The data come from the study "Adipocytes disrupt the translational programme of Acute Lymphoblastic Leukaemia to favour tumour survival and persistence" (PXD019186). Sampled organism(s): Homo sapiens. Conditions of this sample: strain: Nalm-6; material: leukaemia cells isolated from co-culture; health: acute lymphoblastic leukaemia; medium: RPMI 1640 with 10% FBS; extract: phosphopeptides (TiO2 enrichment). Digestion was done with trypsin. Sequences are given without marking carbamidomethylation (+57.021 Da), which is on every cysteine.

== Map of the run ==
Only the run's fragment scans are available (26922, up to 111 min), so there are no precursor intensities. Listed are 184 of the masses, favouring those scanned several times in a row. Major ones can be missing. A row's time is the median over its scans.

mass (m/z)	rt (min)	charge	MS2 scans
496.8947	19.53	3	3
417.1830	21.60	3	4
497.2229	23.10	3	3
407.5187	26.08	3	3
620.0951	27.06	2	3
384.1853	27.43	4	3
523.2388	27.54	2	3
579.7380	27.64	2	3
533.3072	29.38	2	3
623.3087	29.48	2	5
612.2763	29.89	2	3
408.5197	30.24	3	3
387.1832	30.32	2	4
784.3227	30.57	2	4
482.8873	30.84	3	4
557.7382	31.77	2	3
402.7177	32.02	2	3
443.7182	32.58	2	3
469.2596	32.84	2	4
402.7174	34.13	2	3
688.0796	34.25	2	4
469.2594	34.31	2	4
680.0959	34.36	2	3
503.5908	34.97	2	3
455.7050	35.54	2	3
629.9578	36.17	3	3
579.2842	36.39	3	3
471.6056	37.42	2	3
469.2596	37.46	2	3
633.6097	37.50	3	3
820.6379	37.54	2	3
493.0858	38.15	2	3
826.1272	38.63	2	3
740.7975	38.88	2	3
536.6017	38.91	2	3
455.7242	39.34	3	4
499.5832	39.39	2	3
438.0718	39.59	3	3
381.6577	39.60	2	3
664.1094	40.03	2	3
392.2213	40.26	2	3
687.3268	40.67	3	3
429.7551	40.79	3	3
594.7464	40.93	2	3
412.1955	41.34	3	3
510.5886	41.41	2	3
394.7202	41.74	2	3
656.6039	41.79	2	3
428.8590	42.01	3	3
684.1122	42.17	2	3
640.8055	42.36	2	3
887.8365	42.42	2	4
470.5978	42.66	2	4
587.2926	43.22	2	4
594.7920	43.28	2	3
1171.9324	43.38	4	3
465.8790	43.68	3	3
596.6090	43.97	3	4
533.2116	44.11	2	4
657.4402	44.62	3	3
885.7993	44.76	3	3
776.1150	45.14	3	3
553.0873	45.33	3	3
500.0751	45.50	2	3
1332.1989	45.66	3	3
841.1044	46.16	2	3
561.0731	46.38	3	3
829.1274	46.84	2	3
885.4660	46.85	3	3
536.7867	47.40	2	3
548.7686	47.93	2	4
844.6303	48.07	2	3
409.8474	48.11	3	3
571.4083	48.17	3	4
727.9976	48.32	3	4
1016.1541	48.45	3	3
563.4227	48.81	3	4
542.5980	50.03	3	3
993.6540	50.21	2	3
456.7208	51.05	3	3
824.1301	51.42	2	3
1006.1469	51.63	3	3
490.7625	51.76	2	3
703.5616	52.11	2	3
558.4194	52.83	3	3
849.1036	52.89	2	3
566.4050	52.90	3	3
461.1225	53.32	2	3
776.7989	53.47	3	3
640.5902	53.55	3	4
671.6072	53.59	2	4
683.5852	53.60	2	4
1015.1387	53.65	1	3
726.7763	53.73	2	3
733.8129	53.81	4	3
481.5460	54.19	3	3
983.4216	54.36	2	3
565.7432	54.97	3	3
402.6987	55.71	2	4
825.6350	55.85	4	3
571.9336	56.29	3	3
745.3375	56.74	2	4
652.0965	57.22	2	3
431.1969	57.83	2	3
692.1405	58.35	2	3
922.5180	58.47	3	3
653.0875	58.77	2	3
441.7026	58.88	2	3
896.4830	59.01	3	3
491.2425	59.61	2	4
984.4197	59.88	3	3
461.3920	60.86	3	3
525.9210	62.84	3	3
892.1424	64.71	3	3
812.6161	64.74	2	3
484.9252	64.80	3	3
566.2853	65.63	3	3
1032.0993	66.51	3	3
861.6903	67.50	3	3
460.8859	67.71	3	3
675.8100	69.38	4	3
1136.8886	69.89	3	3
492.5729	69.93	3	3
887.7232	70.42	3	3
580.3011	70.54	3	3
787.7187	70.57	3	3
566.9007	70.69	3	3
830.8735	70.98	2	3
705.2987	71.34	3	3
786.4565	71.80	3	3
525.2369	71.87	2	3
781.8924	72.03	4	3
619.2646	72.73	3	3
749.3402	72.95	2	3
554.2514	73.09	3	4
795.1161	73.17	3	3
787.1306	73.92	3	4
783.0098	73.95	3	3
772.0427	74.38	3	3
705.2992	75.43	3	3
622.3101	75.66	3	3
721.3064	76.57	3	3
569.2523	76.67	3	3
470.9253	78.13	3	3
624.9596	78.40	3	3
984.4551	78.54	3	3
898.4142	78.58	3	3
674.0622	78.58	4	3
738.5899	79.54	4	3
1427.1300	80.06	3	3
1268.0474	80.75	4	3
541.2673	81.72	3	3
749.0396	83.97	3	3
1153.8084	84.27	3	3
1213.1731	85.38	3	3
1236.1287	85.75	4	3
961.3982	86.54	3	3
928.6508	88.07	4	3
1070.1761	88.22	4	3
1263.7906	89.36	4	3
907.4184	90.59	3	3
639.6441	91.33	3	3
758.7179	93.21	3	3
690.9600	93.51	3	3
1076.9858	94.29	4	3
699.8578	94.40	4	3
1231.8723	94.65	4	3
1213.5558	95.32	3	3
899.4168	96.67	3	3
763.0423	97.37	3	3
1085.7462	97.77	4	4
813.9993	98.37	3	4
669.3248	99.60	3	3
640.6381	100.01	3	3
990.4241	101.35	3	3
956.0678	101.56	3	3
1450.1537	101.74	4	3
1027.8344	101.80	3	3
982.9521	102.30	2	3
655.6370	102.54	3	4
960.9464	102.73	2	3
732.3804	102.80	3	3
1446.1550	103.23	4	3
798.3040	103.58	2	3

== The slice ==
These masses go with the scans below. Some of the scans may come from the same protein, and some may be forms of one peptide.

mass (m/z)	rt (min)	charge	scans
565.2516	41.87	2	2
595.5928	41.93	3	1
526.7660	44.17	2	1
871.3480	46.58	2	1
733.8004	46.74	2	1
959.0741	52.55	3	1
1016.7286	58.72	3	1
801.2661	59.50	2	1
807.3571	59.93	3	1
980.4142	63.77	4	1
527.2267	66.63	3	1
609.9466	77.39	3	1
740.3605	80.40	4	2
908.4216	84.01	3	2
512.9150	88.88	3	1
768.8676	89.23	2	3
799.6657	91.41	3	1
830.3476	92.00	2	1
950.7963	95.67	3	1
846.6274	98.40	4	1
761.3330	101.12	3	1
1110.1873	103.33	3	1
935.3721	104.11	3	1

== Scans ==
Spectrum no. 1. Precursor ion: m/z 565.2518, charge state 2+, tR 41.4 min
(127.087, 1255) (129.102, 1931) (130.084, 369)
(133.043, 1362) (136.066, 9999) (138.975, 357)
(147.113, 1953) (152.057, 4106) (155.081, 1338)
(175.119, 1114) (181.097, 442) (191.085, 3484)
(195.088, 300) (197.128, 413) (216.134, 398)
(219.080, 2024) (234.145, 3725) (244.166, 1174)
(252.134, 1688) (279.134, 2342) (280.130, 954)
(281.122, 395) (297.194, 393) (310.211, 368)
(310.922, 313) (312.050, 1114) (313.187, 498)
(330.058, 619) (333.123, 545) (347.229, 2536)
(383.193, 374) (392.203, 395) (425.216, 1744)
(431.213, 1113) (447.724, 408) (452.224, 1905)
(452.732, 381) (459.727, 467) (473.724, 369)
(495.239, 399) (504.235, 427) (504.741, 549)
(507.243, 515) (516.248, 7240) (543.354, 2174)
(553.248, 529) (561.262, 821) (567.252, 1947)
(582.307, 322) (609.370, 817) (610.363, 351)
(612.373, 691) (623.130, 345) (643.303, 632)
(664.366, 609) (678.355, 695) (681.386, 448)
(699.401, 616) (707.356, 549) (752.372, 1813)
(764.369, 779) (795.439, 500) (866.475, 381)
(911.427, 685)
Candidate: M[+15.9949]ANSS[+79.9663]PVLSK (fairly confident, 90%) or M[+15.9949]ANS[+79.9663]SPVLSK (doubtful, 10%)
Too few site-determining ions to place the modification firmly.
Source protein: Pre-mRNA-splicing factor CWC25 homolog (CWC25, Q9NXE8)
Peak identities under the best match: y(1) at 147.113, y(2) at 234.145, y(3) at 347.229, y(5) at 543.354, y(8) at 911.427, b(2) at 219.080, b(3) at 333.123, y(1)-H2O at 129.102, y(1)-NH3 at 130.084, y(2)-H2O at 216.134, y(6)-H3PO4 at 612.373, y(7)-H3PO4 at 699.401, b(2)-CH4SO at 155.081, a(2) at 191.085, internal-PVL at 310.211

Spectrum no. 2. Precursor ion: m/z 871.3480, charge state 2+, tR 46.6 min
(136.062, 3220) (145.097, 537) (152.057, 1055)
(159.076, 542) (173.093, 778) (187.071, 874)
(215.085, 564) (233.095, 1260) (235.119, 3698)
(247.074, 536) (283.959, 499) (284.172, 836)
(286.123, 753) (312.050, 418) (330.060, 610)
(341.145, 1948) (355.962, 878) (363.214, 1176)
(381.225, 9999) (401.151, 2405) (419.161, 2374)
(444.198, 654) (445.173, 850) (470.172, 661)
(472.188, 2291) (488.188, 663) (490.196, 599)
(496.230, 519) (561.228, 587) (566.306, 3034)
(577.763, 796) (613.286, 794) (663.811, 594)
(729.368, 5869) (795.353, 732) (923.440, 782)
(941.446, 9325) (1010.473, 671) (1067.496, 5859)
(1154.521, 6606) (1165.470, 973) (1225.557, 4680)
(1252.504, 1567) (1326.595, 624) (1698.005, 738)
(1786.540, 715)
Candidate: ADMTASGS[+79.9663]PDYGQPHK (confident, 99%)
Source protein: Friend leukemia integration 1 transcription factor (FLI1, Q01543)
Peak identities: y(2) at 284.172, y(3) at 381.225, y(5) at 566.306, y(6) at 729.368, y(8) at 941.446, y(10) at 1165.470, y(11) at 1252.504, b(2) at 187.071, b(4) at 419.161, b(5) at 490.196, y(3)-H2O at 363.214, y(8)-H2O at 923.440, y(9)-H3PO4 at 1010.473, y(10)-H3PO4 at 1067.496, y(11)-H3PO4 at 1154.521, y(11)-H3PO4 2+ at 577.763, y(12)-H3PO4 at 1225.557, y(12)-H3PO4 2+ at 613.286, y(13)-H3PO4 at 1326.595, y(13)-H3PO4 2+ at 663.811, b(4)-H2O at 401.151, b(5)-H2O at 472.188, a(2) at 159.076, internal-TA-CO at 145.097, internal-TA at 173.093, internal-MT-H2O at 215.085, internal-MT at 233.095, internal-PH at 235.119, internal-DM at 247.074, internal-PDYGQ at 561.228

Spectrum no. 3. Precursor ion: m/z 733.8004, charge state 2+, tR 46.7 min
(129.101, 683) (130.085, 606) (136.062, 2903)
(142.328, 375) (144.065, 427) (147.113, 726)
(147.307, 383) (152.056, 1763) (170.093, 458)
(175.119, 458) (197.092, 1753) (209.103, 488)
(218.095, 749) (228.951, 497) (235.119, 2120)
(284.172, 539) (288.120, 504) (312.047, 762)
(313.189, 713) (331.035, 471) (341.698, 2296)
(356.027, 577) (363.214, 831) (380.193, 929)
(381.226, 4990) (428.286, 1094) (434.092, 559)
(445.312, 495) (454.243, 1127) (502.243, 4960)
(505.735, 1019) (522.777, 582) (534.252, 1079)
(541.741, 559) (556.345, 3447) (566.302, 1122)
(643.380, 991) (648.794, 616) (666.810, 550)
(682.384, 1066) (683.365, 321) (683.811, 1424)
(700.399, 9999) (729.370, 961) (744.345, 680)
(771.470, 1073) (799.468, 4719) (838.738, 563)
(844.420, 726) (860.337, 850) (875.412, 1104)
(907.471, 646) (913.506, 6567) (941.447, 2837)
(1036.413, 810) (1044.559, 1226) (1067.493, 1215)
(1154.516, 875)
Compared with scan 2, the neutral mass is about 275.10 Da lighter. Recurring here: that scan's y(2), y(3), y(5), y(6) and y(8). Shifted by that mass: that scan's b(4) to 144.065 (b(1) here).
Candidate: [+42.0106]-TASGS[+79.9663]PDYGQPHK (confident, 99%)
Source protein: Friend leukemia integration 1 transcription factor (FLI1, Q01543)
Peak identities: y(1) at 147.113, y(2) at 284.172, y(3) at 381.226, y(5) at 566.302, y(6) at 729.370, y(8) at 941.447, b(1) at 144.065, y(1)-H2O at 129.101, y(1)-NH3 at 130.085, y(3)-H2O at 363.214, y(9)-H3PO4 2+ at 505.735, y(10)-H3PO4 at 1067.493, y(10)-H3PO4 2+ at 534.252, y(11)-H3PO4 at 1154.516, b(2)-H2O at 197.092, b(9)-H3PO4 at 860.337

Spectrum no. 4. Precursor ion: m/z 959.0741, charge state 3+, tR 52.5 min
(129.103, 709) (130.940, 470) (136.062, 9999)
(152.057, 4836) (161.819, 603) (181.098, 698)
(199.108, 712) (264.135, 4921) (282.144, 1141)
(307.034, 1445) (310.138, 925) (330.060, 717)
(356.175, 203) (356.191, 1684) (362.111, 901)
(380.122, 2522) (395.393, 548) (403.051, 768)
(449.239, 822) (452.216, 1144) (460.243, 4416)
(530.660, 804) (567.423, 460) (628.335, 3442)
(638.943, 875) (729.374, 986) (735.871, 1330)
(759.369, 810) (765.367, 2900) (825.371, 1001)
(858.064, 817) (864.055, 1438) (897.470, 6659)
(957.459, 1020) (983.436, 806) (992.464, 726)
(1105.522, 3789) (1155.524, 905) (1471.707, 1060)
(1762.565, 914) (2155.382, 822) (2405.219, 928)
Candidate: TS[+79.9663]PTTPEASATNS[+79.9663]PCTSKPATPAPSEK (doubtful, 35%) or TSPTT[+79.9663]PEASATNS[+79.9663]PCTSKPATPAPSEK (doubtful, 20%) or TS[+79.9663]PTTPEAS[+79.9663]ATNSPCTSKPATPAPSEK (doubtful, 10%) or T[+79.9663]SPTTPEASATNS[+79.9663]PCTSKPATPAPSEK (doubtful, 5%)
Too few site-determining ions to place the modification firmly.
Source protein: Chromodomain-helicase-DNA-binding protein 3 (CHD3, Q12873), if the peptide is right
Peak identities under the best match: y(4) at 460.243, y(6) at 628.335, y(7) at 729.374, y(9) at 897.470, y(9) 2+ at 449.239, y(14) 2+ at 735.871, y(1)-H2O at 129.103, y(7)-H2O 2+ at 356.191, y(22)-H3PO4 2+ at 1105.522

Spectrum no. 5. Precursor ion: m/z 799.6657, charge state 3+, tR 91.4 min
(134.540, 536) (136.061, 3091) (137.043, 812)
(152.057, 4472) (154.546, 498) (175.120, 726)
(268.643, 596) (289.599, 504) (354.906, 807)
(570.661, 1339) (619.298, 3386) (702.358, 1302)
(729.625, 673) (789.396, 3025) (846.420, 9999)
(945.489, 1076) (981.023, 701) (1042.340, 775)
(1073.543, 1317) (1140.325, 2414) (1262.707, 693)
Candidate: MES[+79.9663]HSEDEDLAGAVGGLGWNSR (tentative, 45%) or MESHS[+79.9663]EDEDLAGAVGGLGWNSR (tentative, 45%)
Too few site-determining ions to place the modification firmly.
Source protein: Protein HEXIM2 (HEXIM2, Q96MH2)
Peak identities under the best match: y(1) at 175.120, y(5) at 619.298, y(7) at 789.396, y(8) at 846.420, y(9) at 945.489, y(11) at 1073.543, b(9) at 1140.325, b(9) 2+ at 570.661, b(9)-H3PO4 at 1042.340

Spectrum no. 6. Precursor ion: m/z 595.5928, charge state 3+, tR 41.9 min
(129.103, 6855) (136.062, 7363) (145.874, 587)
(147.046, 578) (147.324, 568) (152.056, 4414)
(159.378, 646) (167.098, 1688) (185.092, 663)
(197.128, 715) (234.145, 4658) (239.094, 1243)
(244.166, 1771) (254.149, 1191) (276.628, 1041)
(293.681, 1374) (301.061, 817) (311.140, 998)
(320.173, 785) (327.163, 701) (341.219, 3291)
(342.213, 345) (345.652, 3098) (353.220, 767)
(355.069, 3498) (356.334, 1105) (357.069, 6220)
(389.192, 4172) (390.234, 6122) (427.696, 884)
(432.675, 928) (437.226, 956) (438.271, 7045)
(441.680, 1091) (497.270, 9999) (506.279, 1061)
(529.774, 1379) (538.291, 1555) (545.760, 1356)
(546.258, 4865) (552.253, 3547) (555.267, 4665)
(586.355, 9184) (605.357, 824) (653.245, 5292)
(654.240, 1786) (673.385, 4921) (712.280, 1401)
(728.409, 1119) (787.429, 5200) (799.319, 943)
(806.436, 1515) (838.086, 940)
Candidate: S[+79.9663]PGRGDCSTNSPVGVSK (confident, 99%)
Source protein: Histone-lysine N-methyltransferase, H3 lysine-36 specific (NSD1, Q96L73)
Peak identities: y(2) at 234.145, y(4) at 390.234, y(6) at 586.355, y(6) 2+ at 293.681, y(7) at 673.385, y(8) at 787.429, y(1)-H2O at 129.103, b(5)-H3PO4 at 437.226, b(6)-H3PO4 at 552.253, b(6)-H3PO4 2+ at 276.628, b(7)-H3PO4 at 712.280, b(8)-H3PO4 at 799.319, internal-PVG at 254.149, internal-PVGV at 353.220

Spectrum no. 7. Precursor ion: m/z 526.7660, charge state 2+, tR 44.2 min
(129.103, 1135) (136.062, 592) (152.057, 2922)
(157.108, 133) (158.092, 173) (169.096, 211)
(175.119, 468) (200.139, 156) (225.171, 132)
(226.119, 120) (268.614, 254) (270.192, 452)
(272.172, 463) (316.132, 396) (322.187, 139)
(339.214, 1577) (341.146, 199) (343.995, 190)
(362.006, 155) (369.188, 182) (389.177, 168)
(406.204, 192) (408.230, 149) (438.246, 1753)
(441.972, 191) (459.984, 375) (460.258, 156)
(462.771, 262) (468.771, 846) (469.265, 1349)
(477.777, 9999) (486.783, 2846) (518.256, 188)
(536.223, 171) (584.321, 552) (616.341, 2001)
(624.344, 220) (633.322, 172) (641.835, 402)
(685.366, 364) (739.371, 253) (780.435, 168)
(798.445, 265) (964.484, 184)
Candidate: S[+79.9663]LRLPSGSR (leaning, 75%)
Peak identities: y(1) at 175.119, y(4) at 406.204, y(6) at 616.341, y(1)-H2O at 157.108, y(1)-NH3 at 158.092, y(4)-NH3 at 389.177, b(3)-H3PO4 at 339.214, b(8)-H3PO4 at 780.435, prec-H3PO4 2+ at 477.777, prec-NH3 2+ at 518.256, internal-LR at 270.192

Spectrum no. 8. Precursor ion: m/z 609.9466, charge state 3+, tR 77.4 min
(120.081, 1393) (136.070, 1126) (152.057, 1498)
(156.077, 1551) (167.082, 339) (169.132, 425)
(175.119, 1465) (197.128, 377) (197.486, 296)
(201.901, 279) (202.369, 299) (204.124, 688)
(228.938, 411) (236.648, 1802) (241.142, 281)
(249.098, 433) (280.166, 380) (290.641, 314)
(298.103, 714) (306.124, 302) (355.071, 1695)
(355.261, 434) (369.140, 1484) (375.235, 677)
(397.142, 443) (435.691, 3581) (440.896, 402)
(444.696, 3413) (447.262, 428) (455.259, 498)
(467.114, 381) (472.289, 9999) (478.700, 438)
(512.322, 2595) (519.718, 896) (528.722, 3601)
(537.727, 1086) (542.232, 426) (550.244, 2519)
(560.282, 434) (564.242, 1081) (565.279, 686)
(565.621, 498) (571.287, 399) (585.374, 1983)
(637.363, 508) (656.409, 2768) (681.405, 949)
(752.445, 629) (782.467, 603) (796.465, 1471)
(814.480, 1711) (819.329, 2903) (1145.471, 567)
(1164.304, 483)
Candidate: EDRGEYS[+79.9663]PGTALPSLR (fairly confident, 85%)
Source protein: Transcription factor SOX-7 (SOX7, Q9BT81)
Peak identities: y(1) at 175.119, y(3) at 375.235, y(4) at 472.289, y(4) 2+ at 236.648, y(5) at 585.374, y(6) at 656.409, y(8) at 814.480, y(4)-NH3 at 455.259, y(8)-H2O at 796.465, y(9)-H2O 2+ at 447.262, b(7)-H3PO4 at 819.329, b(10)-H3PO4 2+ at 537.727

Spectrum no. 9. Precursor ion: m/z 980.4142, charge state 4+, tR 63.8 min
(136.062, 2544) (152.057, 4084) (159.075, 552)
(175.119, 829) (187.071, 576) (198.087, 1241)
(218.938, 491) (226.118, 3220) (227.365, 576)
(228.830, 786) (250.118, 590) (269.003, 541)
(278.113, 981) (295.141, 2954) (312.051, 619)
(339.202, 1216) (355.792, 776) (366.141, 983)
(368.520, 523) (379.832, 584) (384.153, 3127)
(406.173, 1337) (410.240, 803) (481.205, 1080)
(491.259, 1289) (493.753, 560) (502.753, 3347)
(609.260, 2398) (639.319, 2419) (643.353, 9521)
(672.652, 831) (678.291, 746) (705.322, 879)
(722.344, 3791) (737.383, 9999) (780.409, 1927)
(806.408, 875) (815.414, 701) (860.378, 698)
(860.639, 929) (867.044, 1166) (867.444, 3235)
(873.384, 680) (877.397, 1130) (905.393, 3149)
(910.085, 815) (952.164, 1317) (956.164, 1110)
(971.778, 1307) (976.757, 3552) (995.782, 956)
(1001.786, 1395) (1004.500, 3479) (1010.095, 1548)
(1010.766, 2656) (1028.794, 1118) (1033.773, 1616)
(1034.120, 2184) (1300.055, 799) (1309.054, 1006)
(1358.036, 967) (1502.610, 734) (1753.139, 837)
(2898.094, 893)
Candidate: ADQS[+79.9663]PQIATTLDDCQQSDHSS[+79.9663]PVSSVHSHPGQSVR (leaning, 65%) or ADQS[+79.9663]PQIATTLDDCQQSDHS[+79.9663]SPVSSVHSHPGQSVR (doubtful, 15%)
Too few site-determining ions to place the modification firmly.
Source protein: Histone acetyltransferase KAT6B (KAT6B, Q8WYB5), if the peptide is right
Peak identities under the best match: y(1) at 175.119, y(6) at 643.353, y(7) at 780.409, y(8) at 867.444, y(9) at 1004.500, y(9) 2+ at 502.753, y(12) 2+ at 639.319, y(14) 2+ at 737.383, y(27) 3+ at 1010.095, y(28) 3+ at 1033.773, b(2) at 187.071, y(9)-H2O 2+ at 493.753, y(16)-H3PO4 2+ at 815.414, b(4)-H3PO4 at 384.153, b(5)-H3PO4 at 481.205, b(6)-H3PO4 at 609.260, b(7)-H3PO4 at 722.344, b(26)-NH3 at 2898.094, a(2) at 159.075, internal-PQ at 226.118, internal-PQI at 339.202, internal-PQIA at 410.240

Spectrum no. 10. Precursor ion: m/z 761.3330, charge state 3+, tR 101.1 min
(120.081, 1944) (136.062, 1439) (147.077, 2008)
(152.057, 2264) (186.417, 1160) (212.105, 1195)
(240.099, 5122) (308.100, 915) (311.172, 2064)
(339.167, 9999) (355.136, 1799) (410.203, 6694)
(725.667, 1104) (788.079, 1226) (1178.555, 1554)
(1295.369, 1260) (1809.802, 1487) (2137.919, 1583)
Candidate: [-17.0265]-QQVAFYGQTLGQAQAHS[+79.9663]QEQ (leaning, 80%) or [-17.0265]-QQVAFYGQT[+79.9663]LGQAQAHSQEQ (doubtful, 5%)
Too few site-determining ions to place the modification firmly.
Source protein: Far upstream element-binding protein 3 (FUBP3, Q96I24)
Peak identities under the best match: y(1) at 147.077, b(2) at 240.099, b(3) at 339.167, b(4) at 410.203, y(11)-H3PO4 at 1178.555, a(2) at 212.105, a(3) at 311.172, imm. F at 120.081

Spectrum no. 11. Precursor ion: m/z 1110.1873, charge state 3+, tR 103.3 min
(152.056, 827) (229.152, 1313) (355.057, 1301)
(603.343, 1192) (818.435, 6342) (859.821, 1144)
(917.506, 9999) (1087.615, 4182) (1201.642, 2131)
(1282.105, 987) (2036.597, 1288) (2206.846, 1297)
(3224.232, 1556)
Candidate: S[+79.9663]ESLQQNLLHGYAFSQDENGIVSQSEVIR (doubtful, 20%) or SES[+79.9663]LQQNLLHGYAFSQDENGIVSQSEVIR (doubtful, 15%) or SESLQQNLLHGYAFS[+79.9663]QDENGIVSQSEVIR (doubtful, 15%)
Too few site-determining ions to place the modification firmly.
Source protein: Phospholipid-transporting ATPase IA (ATP8A1, Q9Y2Q0), if the peptide is right
Peak identities under the best match: y(5) at 603.343, y(7) at 818.435, y(8) at 917.506, y(10) at 1087.615, y(11) at 1201.642

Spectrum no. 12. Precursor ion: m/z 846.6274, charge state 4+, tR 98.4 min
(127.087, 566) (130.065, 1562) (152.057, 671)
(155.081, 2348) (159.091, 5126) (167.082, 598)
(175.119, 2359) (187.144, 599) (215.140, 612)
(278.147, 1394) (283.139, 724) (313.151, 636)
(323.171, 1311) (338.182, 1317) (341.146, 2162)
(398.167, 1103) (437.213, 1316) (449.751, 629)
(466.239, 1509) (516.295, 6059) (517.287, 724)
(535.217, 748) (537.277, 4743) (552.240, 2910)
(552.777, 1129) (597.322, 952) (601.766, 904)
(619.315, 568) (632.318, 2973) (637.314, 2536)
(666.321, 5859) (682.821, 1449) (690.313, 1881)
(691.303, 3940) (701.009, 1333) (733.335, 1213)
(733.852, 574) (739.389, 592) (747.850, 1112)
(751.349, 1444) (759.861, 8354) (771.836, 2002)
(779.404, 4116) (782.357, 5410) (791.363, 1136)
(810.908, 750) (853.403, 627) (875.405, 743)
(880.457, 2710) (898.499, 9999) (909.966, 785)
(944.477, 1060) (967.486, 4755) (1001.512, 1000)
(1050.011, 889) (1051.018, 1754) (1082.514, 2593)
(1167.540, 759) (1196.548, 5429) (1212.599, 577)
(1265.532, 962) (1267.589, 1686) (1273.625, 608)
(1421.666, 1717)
Candidate: S[+79.9663]PTTSPIYHNGQDLSWPGPANDSTLEAQYR selected as M+1 (leaning, 75%) or SPTTS[+79.9663]PIYHNGQDLSWPGPANDSTLEAQYR selected as M+1 (doubtful, 15%) or SPTTSPIY[+79.9663]HN[+0.9840]GQDLSWPGPANDSTLEAQYR (doubtful, 5%)
Source protein: Docking protein 3 (DOK3, Q7L591)
Peak identities under the best match: y(1) at 175.119, y(2) at 338.182, y(3) at 466.239, y(4) at 537.277, y(5) at 666.321, y(6) at 779.404, y(7) at 880.457, y(8) at 967.486, y(9) at 1082.514, y(10) at 1196.548, y(11) at 1267.589, y(12) 2+ at 682.821, y(13) at 1421.666, y(14) 2+ at 759.861, y(14)-NH3 2+ at 751.349, b(2)-H3PO4 at 167.082, internal-PG-CO at 127.087, internal-PG at 155.081, internal-TL-CO at 187.144, internal-TL at 215.140, internal-PAN at 283.139, internal-PGPA at 323.171, internal-PAND at 398.167, internal-PGPAN at 437.213, internal-PGPAND at 552.240, internal-PTTSPI at 597.322, imm. W at 159.091

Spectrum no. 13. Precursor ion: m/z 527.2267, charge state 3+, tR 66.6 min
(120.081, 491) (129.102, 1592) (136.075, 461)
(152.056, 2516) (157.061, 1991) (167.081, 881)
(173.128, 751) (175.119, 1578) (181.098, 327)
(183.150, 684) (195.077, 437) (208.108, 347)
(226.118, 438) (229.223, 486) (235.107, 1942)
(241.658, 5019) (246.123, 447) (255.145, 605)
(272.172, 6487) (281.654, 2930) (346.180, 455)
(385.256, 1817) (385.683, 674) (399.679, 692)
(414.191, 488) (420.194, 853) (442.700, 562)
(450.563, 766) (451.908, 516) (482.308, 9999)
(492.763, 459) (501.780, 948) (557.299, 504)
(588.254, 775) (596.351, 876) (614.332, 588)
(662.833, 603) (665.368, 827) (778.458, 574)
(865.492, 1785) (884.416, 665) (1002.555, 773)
Candidate: SS[+79.9663]PQHSLS[+79.9663]NPLPR (leaning, 80%) or S[+79.9663]SPQHSLS[+79.9663]NPLPR (doubtful, 15%)
Too few site-determining ions to place the modification firmly.
Source protein: Serine/threonine-protein kinase tousled-like 2 (TLK2, Q86UE8)
Peak identities under the best match: y(1) at 175.119, y(2) at 272.172, y(3) at 385.256, y(4) at 482.308, y(4) 2+ at 241.658, y(5) at 596.351, y(2)-NH3 at 255.145, y(6)-H3PO4 at 665.368, y(7)-H3PO4 at 778.458, y(8)-H3PO4 at 865.492, y(9)-H3PO4 at 1002.555, y(9)-H3PO4 2+ at 501.780, y(11)-H3PO4 2+ at 614.332, b(2)-H3PO4 at 157.061, internal-PQ at 226.118

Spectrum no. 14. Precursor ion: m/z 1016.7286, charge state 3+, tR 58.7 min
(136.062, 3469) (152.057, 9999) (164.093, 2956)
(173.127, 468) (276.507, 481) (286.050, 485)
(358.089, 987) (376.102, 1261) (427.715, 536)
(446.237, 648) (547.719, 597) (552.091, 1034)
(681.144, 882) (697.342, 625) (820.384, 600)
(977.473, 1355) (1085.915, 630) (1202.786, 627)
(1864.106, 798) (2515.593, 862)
Candidate: S[+79.9663]EAAAPHTDAGGGLS[+79.9663]SDEEEGTSSQAEAAR (doubtful, 15%) or S[+79.9663]EAAAPHTDAGGGLSS[+79.9663]DEEEGTSSQAEAAR (doubtful, 15%) or SEAAAPHTDAGGGLS[+79.9663]S[+79.9663]DEEEGTSSQAEAAR (doubtful, 10%) or S[+79.9663]EAAAPHT[+79.9663]DAGGGLSSDEEEGTSSQAEAAR (doubtful, 5%)
Too few site-determining ions to place the modification firmly.
Source protein: DNA repair protein complementing XP-C cells (XPC, Q01831), if the peptide is right
Peak identities under the best match: y(4) at 446.237, y(10) at 977.473

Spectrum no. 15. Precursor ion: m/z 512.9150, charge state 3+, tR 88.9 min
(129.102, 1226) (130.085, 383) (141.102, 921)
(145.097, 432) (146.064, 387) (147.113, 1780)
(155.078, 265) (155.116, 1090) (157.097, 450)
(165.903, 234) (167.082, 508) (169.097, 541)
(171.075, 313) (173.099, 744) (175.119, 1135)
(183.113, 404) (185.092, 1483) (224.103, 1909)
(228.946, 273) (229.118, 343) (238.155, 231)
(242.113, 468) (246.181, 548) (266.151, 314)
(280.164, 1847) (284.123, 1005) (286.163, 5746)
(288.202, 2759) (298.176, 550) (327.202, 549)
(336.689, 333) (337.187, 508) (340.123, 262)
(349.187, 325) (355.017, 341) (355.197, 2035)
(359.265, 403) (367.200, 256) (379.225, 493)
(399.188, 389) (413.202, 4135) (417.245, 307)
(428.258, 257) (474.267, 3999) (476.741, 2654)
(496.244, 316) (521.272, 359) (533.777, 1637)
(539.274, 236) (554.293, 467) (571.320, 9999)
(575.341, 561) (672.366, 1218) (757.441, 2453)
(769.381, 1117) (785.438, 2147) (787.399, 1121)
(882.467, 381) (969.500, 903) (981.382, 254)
Candidate: ATSLPS[+79.9663]LDTPGELR (fairly confident, 90%) or ATS[+79.9663]LPSLDTPGELR (doubtful, 5%)
Too few site-determining ions to place the modification firmly.
Source protein: Docking protein 3 (DOK3, Q7L591)
Peak identities under the best match: y(1) at 175.119, y(2) at 288.202, y(3) at 417.245, y(4) at 474.267, y(5) at 571.320, y(5) 2+ at 286.163, y(6) at 672.366, y(6) 2+ at 336.689, y(7) at 787.399, y(5)-NH3 at 554.293, y(7)-H2O at 769.381, y(8)-H2O at 882.467, y(9)-H3PO4 at 969.500, y(10)-H3PO4 2+ at 533.777, b(3)-H2O at 242.113, b(4)-H2O at 355.197, a(2) at 145.097, internal-LD at 229.118, internal-SLP-H2O at 280.164, internal-PGE at 284.123, internal-SLP at 298.176

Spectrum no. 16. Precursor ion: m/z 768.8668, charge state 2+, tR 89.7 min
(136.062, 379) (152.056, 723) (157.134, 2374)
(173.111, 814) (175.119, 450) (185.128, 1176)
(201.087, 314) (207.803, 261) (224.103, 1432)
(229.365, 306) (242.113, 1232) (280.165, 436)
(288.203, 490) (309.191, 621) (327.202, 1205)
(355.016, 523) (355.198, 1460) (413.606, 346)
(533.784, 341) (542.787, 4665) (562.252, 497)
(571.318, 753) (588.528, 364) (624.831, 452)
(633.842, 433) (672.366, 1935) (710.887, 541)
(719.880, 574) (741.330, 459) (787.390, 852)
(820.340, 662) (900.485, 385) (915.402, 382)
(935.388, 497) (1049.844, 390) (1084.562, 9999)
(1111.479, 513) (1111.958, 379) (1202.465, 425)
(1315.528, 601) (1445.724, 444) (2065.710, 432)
The same neutral mass as scan 15, at another charge. A modification may sit on another residue here, which would move the fragments between the two sites. Shared peaks include scan 15's y(1), y(2), y(5), y(6) and y(7).
Candidate: ATS[+79.9663]LPSLDTPGELR (leaning, 75%) or AT[+79.9663]SLPSLDTPGELR (doubtful, 25%)
Too few site-determining ions to place the modification firmly.
Source protein: Docking protein 3 (DOK3, Q7L591)
Peak identities under the best match: y(1) at 175.119, y(2) at 288.203, y(5) at 571.318, y(6) at 672.366, y(7) at 787.390, y(8) at 900.485, y(10) at 1084.562, y(10) 2+ at 542.787, y(10)-H2O 2+ at 533.784, y(12)-H3PO4 2+ at 633.842, b(3)-H3PO4 at 242.113, b(4)-H3PO4 at 355.198, prec-H3PO4 2+ at 719.880

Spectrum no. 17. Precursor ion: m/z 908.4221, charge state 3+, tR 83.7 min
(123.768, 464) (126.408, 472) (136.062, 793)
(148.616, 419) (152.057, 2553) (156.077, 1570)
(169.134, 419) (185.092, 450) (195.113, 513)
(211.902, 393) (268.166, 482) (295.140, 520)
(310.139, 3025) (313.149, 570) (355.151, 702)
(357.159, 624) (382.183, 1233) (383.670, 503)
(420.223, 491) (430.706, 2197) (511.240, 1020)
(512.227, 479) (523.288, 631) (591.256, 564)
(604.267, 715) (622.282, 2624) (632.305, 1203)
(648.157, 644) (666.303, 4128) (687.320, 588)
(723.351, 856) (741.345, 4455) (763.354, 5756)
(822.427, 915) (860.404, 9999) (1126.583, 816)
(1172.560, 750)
Candidate: ATLGPTPTT[+79.9663]PPQPPDPSQPPPGPMQH (tentative, 40%) or ATLGPT[+79.9663]PTTPPQPPDPSQPPPGPMQH (doubtful, 35%) or ATLGPTPT[+79.9663]TPPQPPDPSQPPPGPMQH (doubtful, 10%) or AT[+79.9663]LGPTPTTPPQPPDPSQPPPGPMQH (doubtful, 5%)
Too few site-determining ions to place the modification firmly.
Source protein: E3 ubiquitin-protein ligase PPP1R11 (PPP1R11, O60927)
Peak identities under the best match: y(1) at 156.077, y(4) at 512.227, y(6) at 666.303, y(7) at 763.354, y(7) 2+ at 382.183, y(8) at 860.404, y(8) 2+ at 430.706, y(11) at 1172.560, y(14) 2+ at 741.345, b(3)-H2O at 268.166, b(6)-H2O at 523.288, b(9)-H3PO4 at 822.427, internal-PS at 185.092, internal-PP at 195.113, internal-PSQ-H2O at 295.140, internal-PPD at 310.139, internal-PSQ at 313.149, internal-PMQ at 357.159, internal-PPQP at 420.223, internal-PPDPSQ at 622.282, internal-PPQPPD at 632.305

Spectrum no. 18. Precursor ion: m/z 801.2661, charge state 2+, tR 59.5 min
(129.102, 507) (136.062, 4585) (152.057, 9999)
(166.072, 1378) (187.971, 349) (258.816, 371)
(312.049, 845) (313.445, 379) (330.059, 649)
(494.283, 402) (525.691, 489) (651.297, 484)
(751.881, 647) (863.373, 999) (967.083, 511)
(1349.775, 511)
Candidate: IMS[+79.9663]CS[+79.9663]PDTQCSR (tentative, 55%)
Source protein: (E3-independent) E2 ubiquitin-conjugating enzyme (UBE2O, Q9C0C9), if the peptide is right
Peak identities: y(5) at 651.297, y(7) at 863.373

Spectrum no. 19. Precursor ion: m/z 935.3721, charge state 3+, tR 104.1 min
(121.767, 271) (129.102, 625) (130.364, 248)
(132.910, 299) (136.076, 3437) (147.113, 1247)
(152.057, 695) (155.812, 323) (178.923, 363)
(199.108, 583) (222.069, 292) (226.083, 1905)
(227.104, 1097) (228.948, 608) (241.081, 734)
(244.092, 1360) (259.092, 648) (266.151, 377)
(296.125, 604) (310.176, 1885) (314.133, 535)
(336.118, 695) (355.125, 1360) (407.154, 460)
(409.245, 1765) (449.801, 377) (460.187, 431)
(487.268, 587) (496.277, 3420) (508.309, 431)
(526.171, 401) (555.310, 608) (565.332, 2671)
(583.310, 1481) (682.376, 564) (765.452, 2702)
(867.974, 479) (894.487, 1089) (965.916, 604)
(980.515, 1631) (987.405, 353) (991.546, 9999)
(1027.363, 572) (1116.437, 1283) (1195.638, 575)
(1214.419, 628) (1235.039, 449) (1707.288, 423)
Candidate: AAYGDLS[+79.9663]S[+79.9663]EEEEENEPESLGVVYK (leaning, 65%) or AAY[+79.9663]GDLS[+79.9663]SEEEEENEPESLGVVYK (doubtful, 15%) or AAY[+79.9663]GDLSS[+79.9663]EEEEENEPESLGVVYK (doubtful, 10%)
Too few site-determining ions to place the modification firmly.
Source protein: E3 ubiquitin-protein ligase RNF113A (RNF113A, O15541)
Peak identities under the best match: y(1) at 147.113, y(2) at 310.176, y(3) at 409.245, y(4) at 508.309, y(5) at 565.332, y(7) at 765.452, y(8) at 894.487, y(9) at 991.546, y(9) 2+ at 496.277, y(1)-H2O at 129.102, y(9)-H2O 2+ at 487.268, b(5)-H2O at 460.187, b(11)-H3PO4 at 1214.419, internal-EP-CO at 199.108, internal-EN-H2O at 226.083, internal-EP at 227.104, internal-EE-H2O at 241.081, internal-EN at 244.092, internal-EE at 259.092, internal-PES-H2O at 296.125, internal-PES at 314.133, internal-YGD at 336.118, internal-AYGD at 407.154, internal-PESLGV at 583.310, imm. Y at 136.076

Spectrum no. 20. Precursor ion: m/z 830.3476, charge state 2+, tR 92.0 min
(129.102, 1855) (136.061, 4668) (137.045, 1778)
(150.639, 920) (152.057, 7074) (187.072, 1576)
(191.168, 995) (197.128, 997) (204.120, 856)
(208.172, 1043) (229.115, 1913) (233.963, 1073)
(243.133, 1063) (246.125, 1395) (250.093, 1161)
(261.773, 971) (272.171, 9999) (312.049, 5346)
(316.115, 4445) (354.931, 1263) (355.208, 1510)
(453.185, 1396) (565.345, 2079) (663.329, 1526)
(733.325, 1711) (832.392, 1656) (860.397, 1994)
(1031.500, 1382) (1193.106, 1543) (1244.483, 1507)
Candidate: ADEICIAGS[+79.9663]PLT[+79.9663]PR (fairly confident, 90%)
Source protein: Retinoblastoma-like protein 2 (RBL2, Q08999)
Peak identities: y(2) at 272.171, y(3) at 453.185, y(5) at 663.329, b(2) at 187.072, b(3) at 316.115, y(3)-H3PO4 at 355.208, y(5)-H3PO4 at 565.345, y(8)-H3PO4 at 860.397

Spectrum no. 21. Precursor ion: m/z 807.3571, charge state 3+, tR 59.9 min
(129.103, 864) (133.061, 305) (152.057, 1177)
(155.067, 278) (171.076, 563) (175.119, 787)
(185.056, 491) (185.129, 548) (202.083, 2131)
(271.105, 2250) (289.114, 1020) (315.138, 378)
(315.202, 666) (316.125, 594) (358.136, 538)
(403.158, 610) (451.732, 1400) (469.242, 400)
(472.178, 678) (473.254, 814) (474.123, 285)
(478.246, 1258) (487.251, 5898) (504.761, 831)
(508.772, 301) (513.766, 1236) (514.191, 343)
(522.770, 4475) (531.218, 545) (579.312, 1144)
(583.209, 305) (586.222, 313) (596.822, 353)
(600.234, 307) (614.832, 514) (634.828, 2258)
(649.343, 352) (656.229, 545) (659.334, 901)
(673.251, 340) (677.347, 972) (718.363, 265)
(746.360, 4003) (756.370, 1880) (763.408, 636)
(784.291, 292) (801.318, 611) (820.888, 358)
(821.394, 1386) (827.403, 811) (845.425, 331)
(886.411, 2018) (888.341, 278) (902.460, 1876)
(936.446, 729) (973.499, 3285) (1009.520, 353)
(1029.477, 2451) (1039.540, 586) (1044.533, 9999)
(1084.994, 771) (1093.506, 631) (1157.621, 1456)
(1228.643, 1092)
Candidate: KSVSTSSPAGAAIASTSGASNNSSS[+79.9663]N (leaning, 65%) or KSVSTSSPAGAAIASTSGASNNSS[+79.9663]SN (doubtful, 10%)
Too few site-determining ions to place the modification firmly.
Source protein: Serine/threonine-protein kinase tousled-like 2 (TLK2, Q86UE8), if the peptide is right
Peak identities under the best match: y(1) at 133.061, y(4) at 474.123, b(3) at 315.202, b(7) at 677.347, b(10) at 902.460, b(10) 2+ at 451.732, b(11) at 973.499, b(11) 2+ at 487.251, b(12) at 1044.533, b(12) 2+ at 522.770, b(13) at 1157.621, b(13) 2+ at 579.312, b(14) at 1228.643, b(14) 2+ at 614.832, y(2)-H3PO4 at 202.083, y(3)-H3PO4 at 289.114, b(7)-H2O at 659.334, b(11)-H2O 2+ at 478.246, b(12)-H2O 2+ at 513.766, b(15)-H2O 2+ at 649.343, internal-AI at 185.129, internal-SNN at 316.125, internal-SNNS at 403.158

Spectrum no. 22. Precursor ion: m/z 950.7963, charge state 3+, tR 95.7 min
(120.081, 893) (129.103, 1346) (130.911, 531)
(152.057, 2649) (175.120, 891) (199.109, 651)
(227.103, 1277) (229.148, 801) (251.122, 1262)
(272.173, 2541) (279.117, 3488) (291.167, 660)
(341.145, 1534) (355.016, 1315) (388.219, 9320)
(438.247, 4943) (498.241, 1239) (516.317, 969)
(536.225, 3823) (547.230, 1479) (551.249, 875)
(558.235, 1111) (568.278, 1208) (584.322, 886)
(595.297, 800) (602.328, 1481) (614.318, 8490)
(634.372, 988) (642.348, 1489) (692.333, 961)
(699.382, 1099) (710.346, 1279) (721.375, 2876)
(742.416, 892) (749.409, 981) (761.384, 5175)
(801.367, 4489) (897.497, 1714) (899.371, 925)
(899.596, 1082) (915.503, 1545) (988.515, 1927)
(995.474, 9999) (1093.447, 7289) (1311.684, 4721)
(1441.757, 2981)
Candidate: KVVGSMPT[+79.9663]AGSAGSVPENLNLFPEPGSK (doubtful, 30%) or KVVGSMPTAGS[+79.9663]AGSVPENLNLFPEPGSK (doubtful, 25%) or KVVGSMPTAGSAGS[+79.9663]VPENLNLFPEPGSK (doubtful, 25%)
Too few site-determining ions to place the modification firmly.
Source protein: Stromal membrane-associated protein 2 (SMAP2, Q8WU79)
Peak identities under the best match: y(3) at 291.167, y(4) at 388.219, y(6) at 614.318, y(7) at 761.384, y(9) at 988.515, y(13) at 1441.757, y(13) 2+ at 721.375, b(6) at 602.328, b(7) at 699.382, y(1)-H2O at 129.103, b(6)-H2O at 584.322, b(15)-H3PO4 at 1311.684, internal-PEN at 341.145, internal-PENLN at 568.278, imm. F at 120.081

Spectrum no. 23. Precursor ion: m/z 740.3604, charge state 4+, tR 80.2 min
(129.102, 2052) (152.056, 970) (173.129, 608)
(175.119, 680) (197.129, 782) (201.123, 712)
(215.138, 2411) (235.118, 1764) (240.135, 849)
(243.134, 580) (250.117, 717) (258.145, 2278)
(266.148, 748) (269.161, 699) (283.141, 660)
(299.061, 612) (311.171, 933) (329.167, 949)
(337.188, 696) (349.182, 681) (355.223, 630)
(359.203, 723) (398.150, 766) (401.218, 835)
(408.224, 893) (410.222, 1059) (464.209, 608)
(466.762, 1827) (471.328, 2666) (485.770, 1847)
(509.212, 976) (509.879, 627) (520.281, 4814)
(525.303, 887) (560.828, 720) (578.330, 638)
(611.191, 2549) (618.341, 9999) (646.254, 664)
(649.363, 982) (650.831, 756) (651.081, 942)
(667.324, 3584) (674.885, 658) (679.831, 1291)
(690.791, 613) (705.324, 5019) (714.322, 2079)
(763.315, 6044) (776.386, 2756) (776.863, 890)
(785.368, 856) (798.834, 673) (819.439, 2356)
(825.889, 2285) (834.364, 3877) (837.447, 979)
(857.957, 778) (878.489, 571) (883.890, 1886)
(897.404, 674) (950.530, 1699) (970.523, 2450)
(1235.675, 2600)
Candidate: ELPPAAAIGATSLVAAPHSSSSS[+79.9663]PSKDSSR (doubtful, 25%) or ELPPAAAIGATSLVAAPHS[+79.9663]SSSSPSKDSSR (doubtful, 20%) or ELPPAAAIGATSLVAAPHSS[+79.9663]SSSPSKDSSR (doubtful, 15%) or ELPPAAAIGATSLVAAPHSSS[+79.9663]SSPSKDSSR (doubtful, 15%)
Too few site-determining ions to place the modification firmly.
Source protein: GTPase-activating protein and VPS9 domain-containing protein 1 (GAPVD1, Q14C86), if the peptide is right
Peak identities under the best match: y(1) at 175.119, y(3) at 349.182, y(4) at 464.209, y(7) at 776.386, y(12) 2+ at 646.254, y(14) 2+ at 763.315, y(14) 3+ at 509.212, y(15) 2+ at 798.834, y(17) 2+ at 883.890, y(28) 4+ at 679.831, b(2) at 243.134, y(14)-H3PO4 2+ at 714.322, y(16)-H3PO4 2+ at 785.368, a(2) at 215.138, internal-PAA at 240.135, internal-PPA at 266.148, internal-PAAA at 311.171, internal-PPAA at 337.188, internal-PPAAA at 408.224

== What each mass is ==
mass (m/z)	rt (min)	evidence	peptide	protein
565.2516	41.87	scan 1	M[+15.9949]ANSS[+79.9663]PVLSK (site uncertain)	CWC25
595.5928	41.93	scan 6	S[+79.9663]PGRGDCSTNSPVGVSK	NSD1
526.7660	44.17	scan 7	S[+79.9663]LRLPSGSR (uncertain)	-
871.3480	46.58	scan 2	ADMTASGS[+79.9663]PDYGQPHK	FLI1
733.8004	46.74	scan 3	[+42.0106]-TASGS[+79.9663]PDYGQPHK	FLI1
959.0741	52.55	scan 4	TS[+79.9663]PTTPEASATNS[+79.9663]PCTSKPATPAPSEK (only a guess)	CHD3, if the peptide is right
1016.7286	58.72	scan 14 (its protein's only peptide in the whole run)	S[+79.9663]EAAAPHTDAGGGLS[+79.9663]SDEEEGTSSQAEAAR (only a guess)	XPC, if the peptide is right (rests on one peptide)
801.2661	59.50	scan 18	IMS[+79.9663]CS[+79.9663]PDTQCSR (uncertain)	UBE2O, if the peptide is right
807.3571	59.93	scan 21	KSVSTSSPAGAAIASTSGASNNSSS[+79.9663]N (uncertain)	TLK2, if the peptide is right
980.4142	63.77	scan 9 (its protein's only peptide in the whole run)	ADQS[+79.9663]PQIATTLDDCQQSDHSS[+79.9663]PVSSVHSHPGQSVR (uncertain)	KAT6B, if the peptide is right (rests on one peptide)
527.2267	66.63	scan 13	SS[+79.9663]PQHSLS[+79.9663]NPLPR (site uncertain)	TLK2
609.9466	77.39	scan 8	EDRGEYS[+79.9663]PGTALPSLR	SOX7
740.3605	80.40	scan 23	ELPPAAAIGATSLVAAPHSSSSS[+79.9663]PSKDSSR (only a guess)	GAPVD1, if the peptide is right
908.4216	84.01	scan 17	ATLGPTPTT[+79.9663]PPQPPDPSQPPPGPMQH (site uncertain)	PPP1R11
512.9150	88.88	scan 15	ATSLPS[+79.9663]LDTPGELR (site uncertain)	DOK3
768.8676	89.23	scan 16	ATS[+79.9663]LPSLDTPGELR (site uncertain)	DOK3
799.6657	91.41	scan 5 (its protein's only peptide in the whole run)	MES[+79.9663]HSEDEDLAGAVGGLGWNSR (site uncertain)	HEXIM2 (rests on one peptide)
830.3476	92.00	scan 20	ADEICIAGS[+79.9663]PLT[+79.9663]PR	RBL2
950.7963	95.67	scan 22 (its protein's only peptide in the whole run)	KVVGSMPT[+79.9663]AGSAGSVPENLNLFPEPGSK (site uncertain)	SMAP2 (rests on one peptide)
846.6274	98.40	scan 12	S[+79.9663]PTTSPIYHNGQDLSWPGPANDSTLEAQYR selected as M+1 (modification uncertain)	DOK3
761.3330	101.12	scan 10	[-17.0265]-QQVAFYGQTLGQAQAHS[+79.9663]QEQ (site uncertain)	FUBP3
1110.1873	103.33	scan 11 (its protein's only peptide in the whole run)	S[+79.9663]ESLQQNLLHGYAFSQDENGIVSQSEVIR (only a guess)	ATP8A1, if the peptide is right (rests on one peptide)
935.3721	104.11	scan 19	AAYGDLS[+79.9663]S[+79.9663]EEEEENEPESLGVVYK (site uncertain)	RNF113A

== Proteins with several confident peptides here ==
- Scans 2 and 3: 2 peptides of Friend leukemia integration 1 transcription factor (FLI1, Q01543). These scans cover residues 32-47 of its 452 residues.
- Scans 12, 15 and 16: 2 peptides of Docking protein 3 (DOK3, Q7L591). These scans cover residues 328-341 and 425-454 of its 496 residues.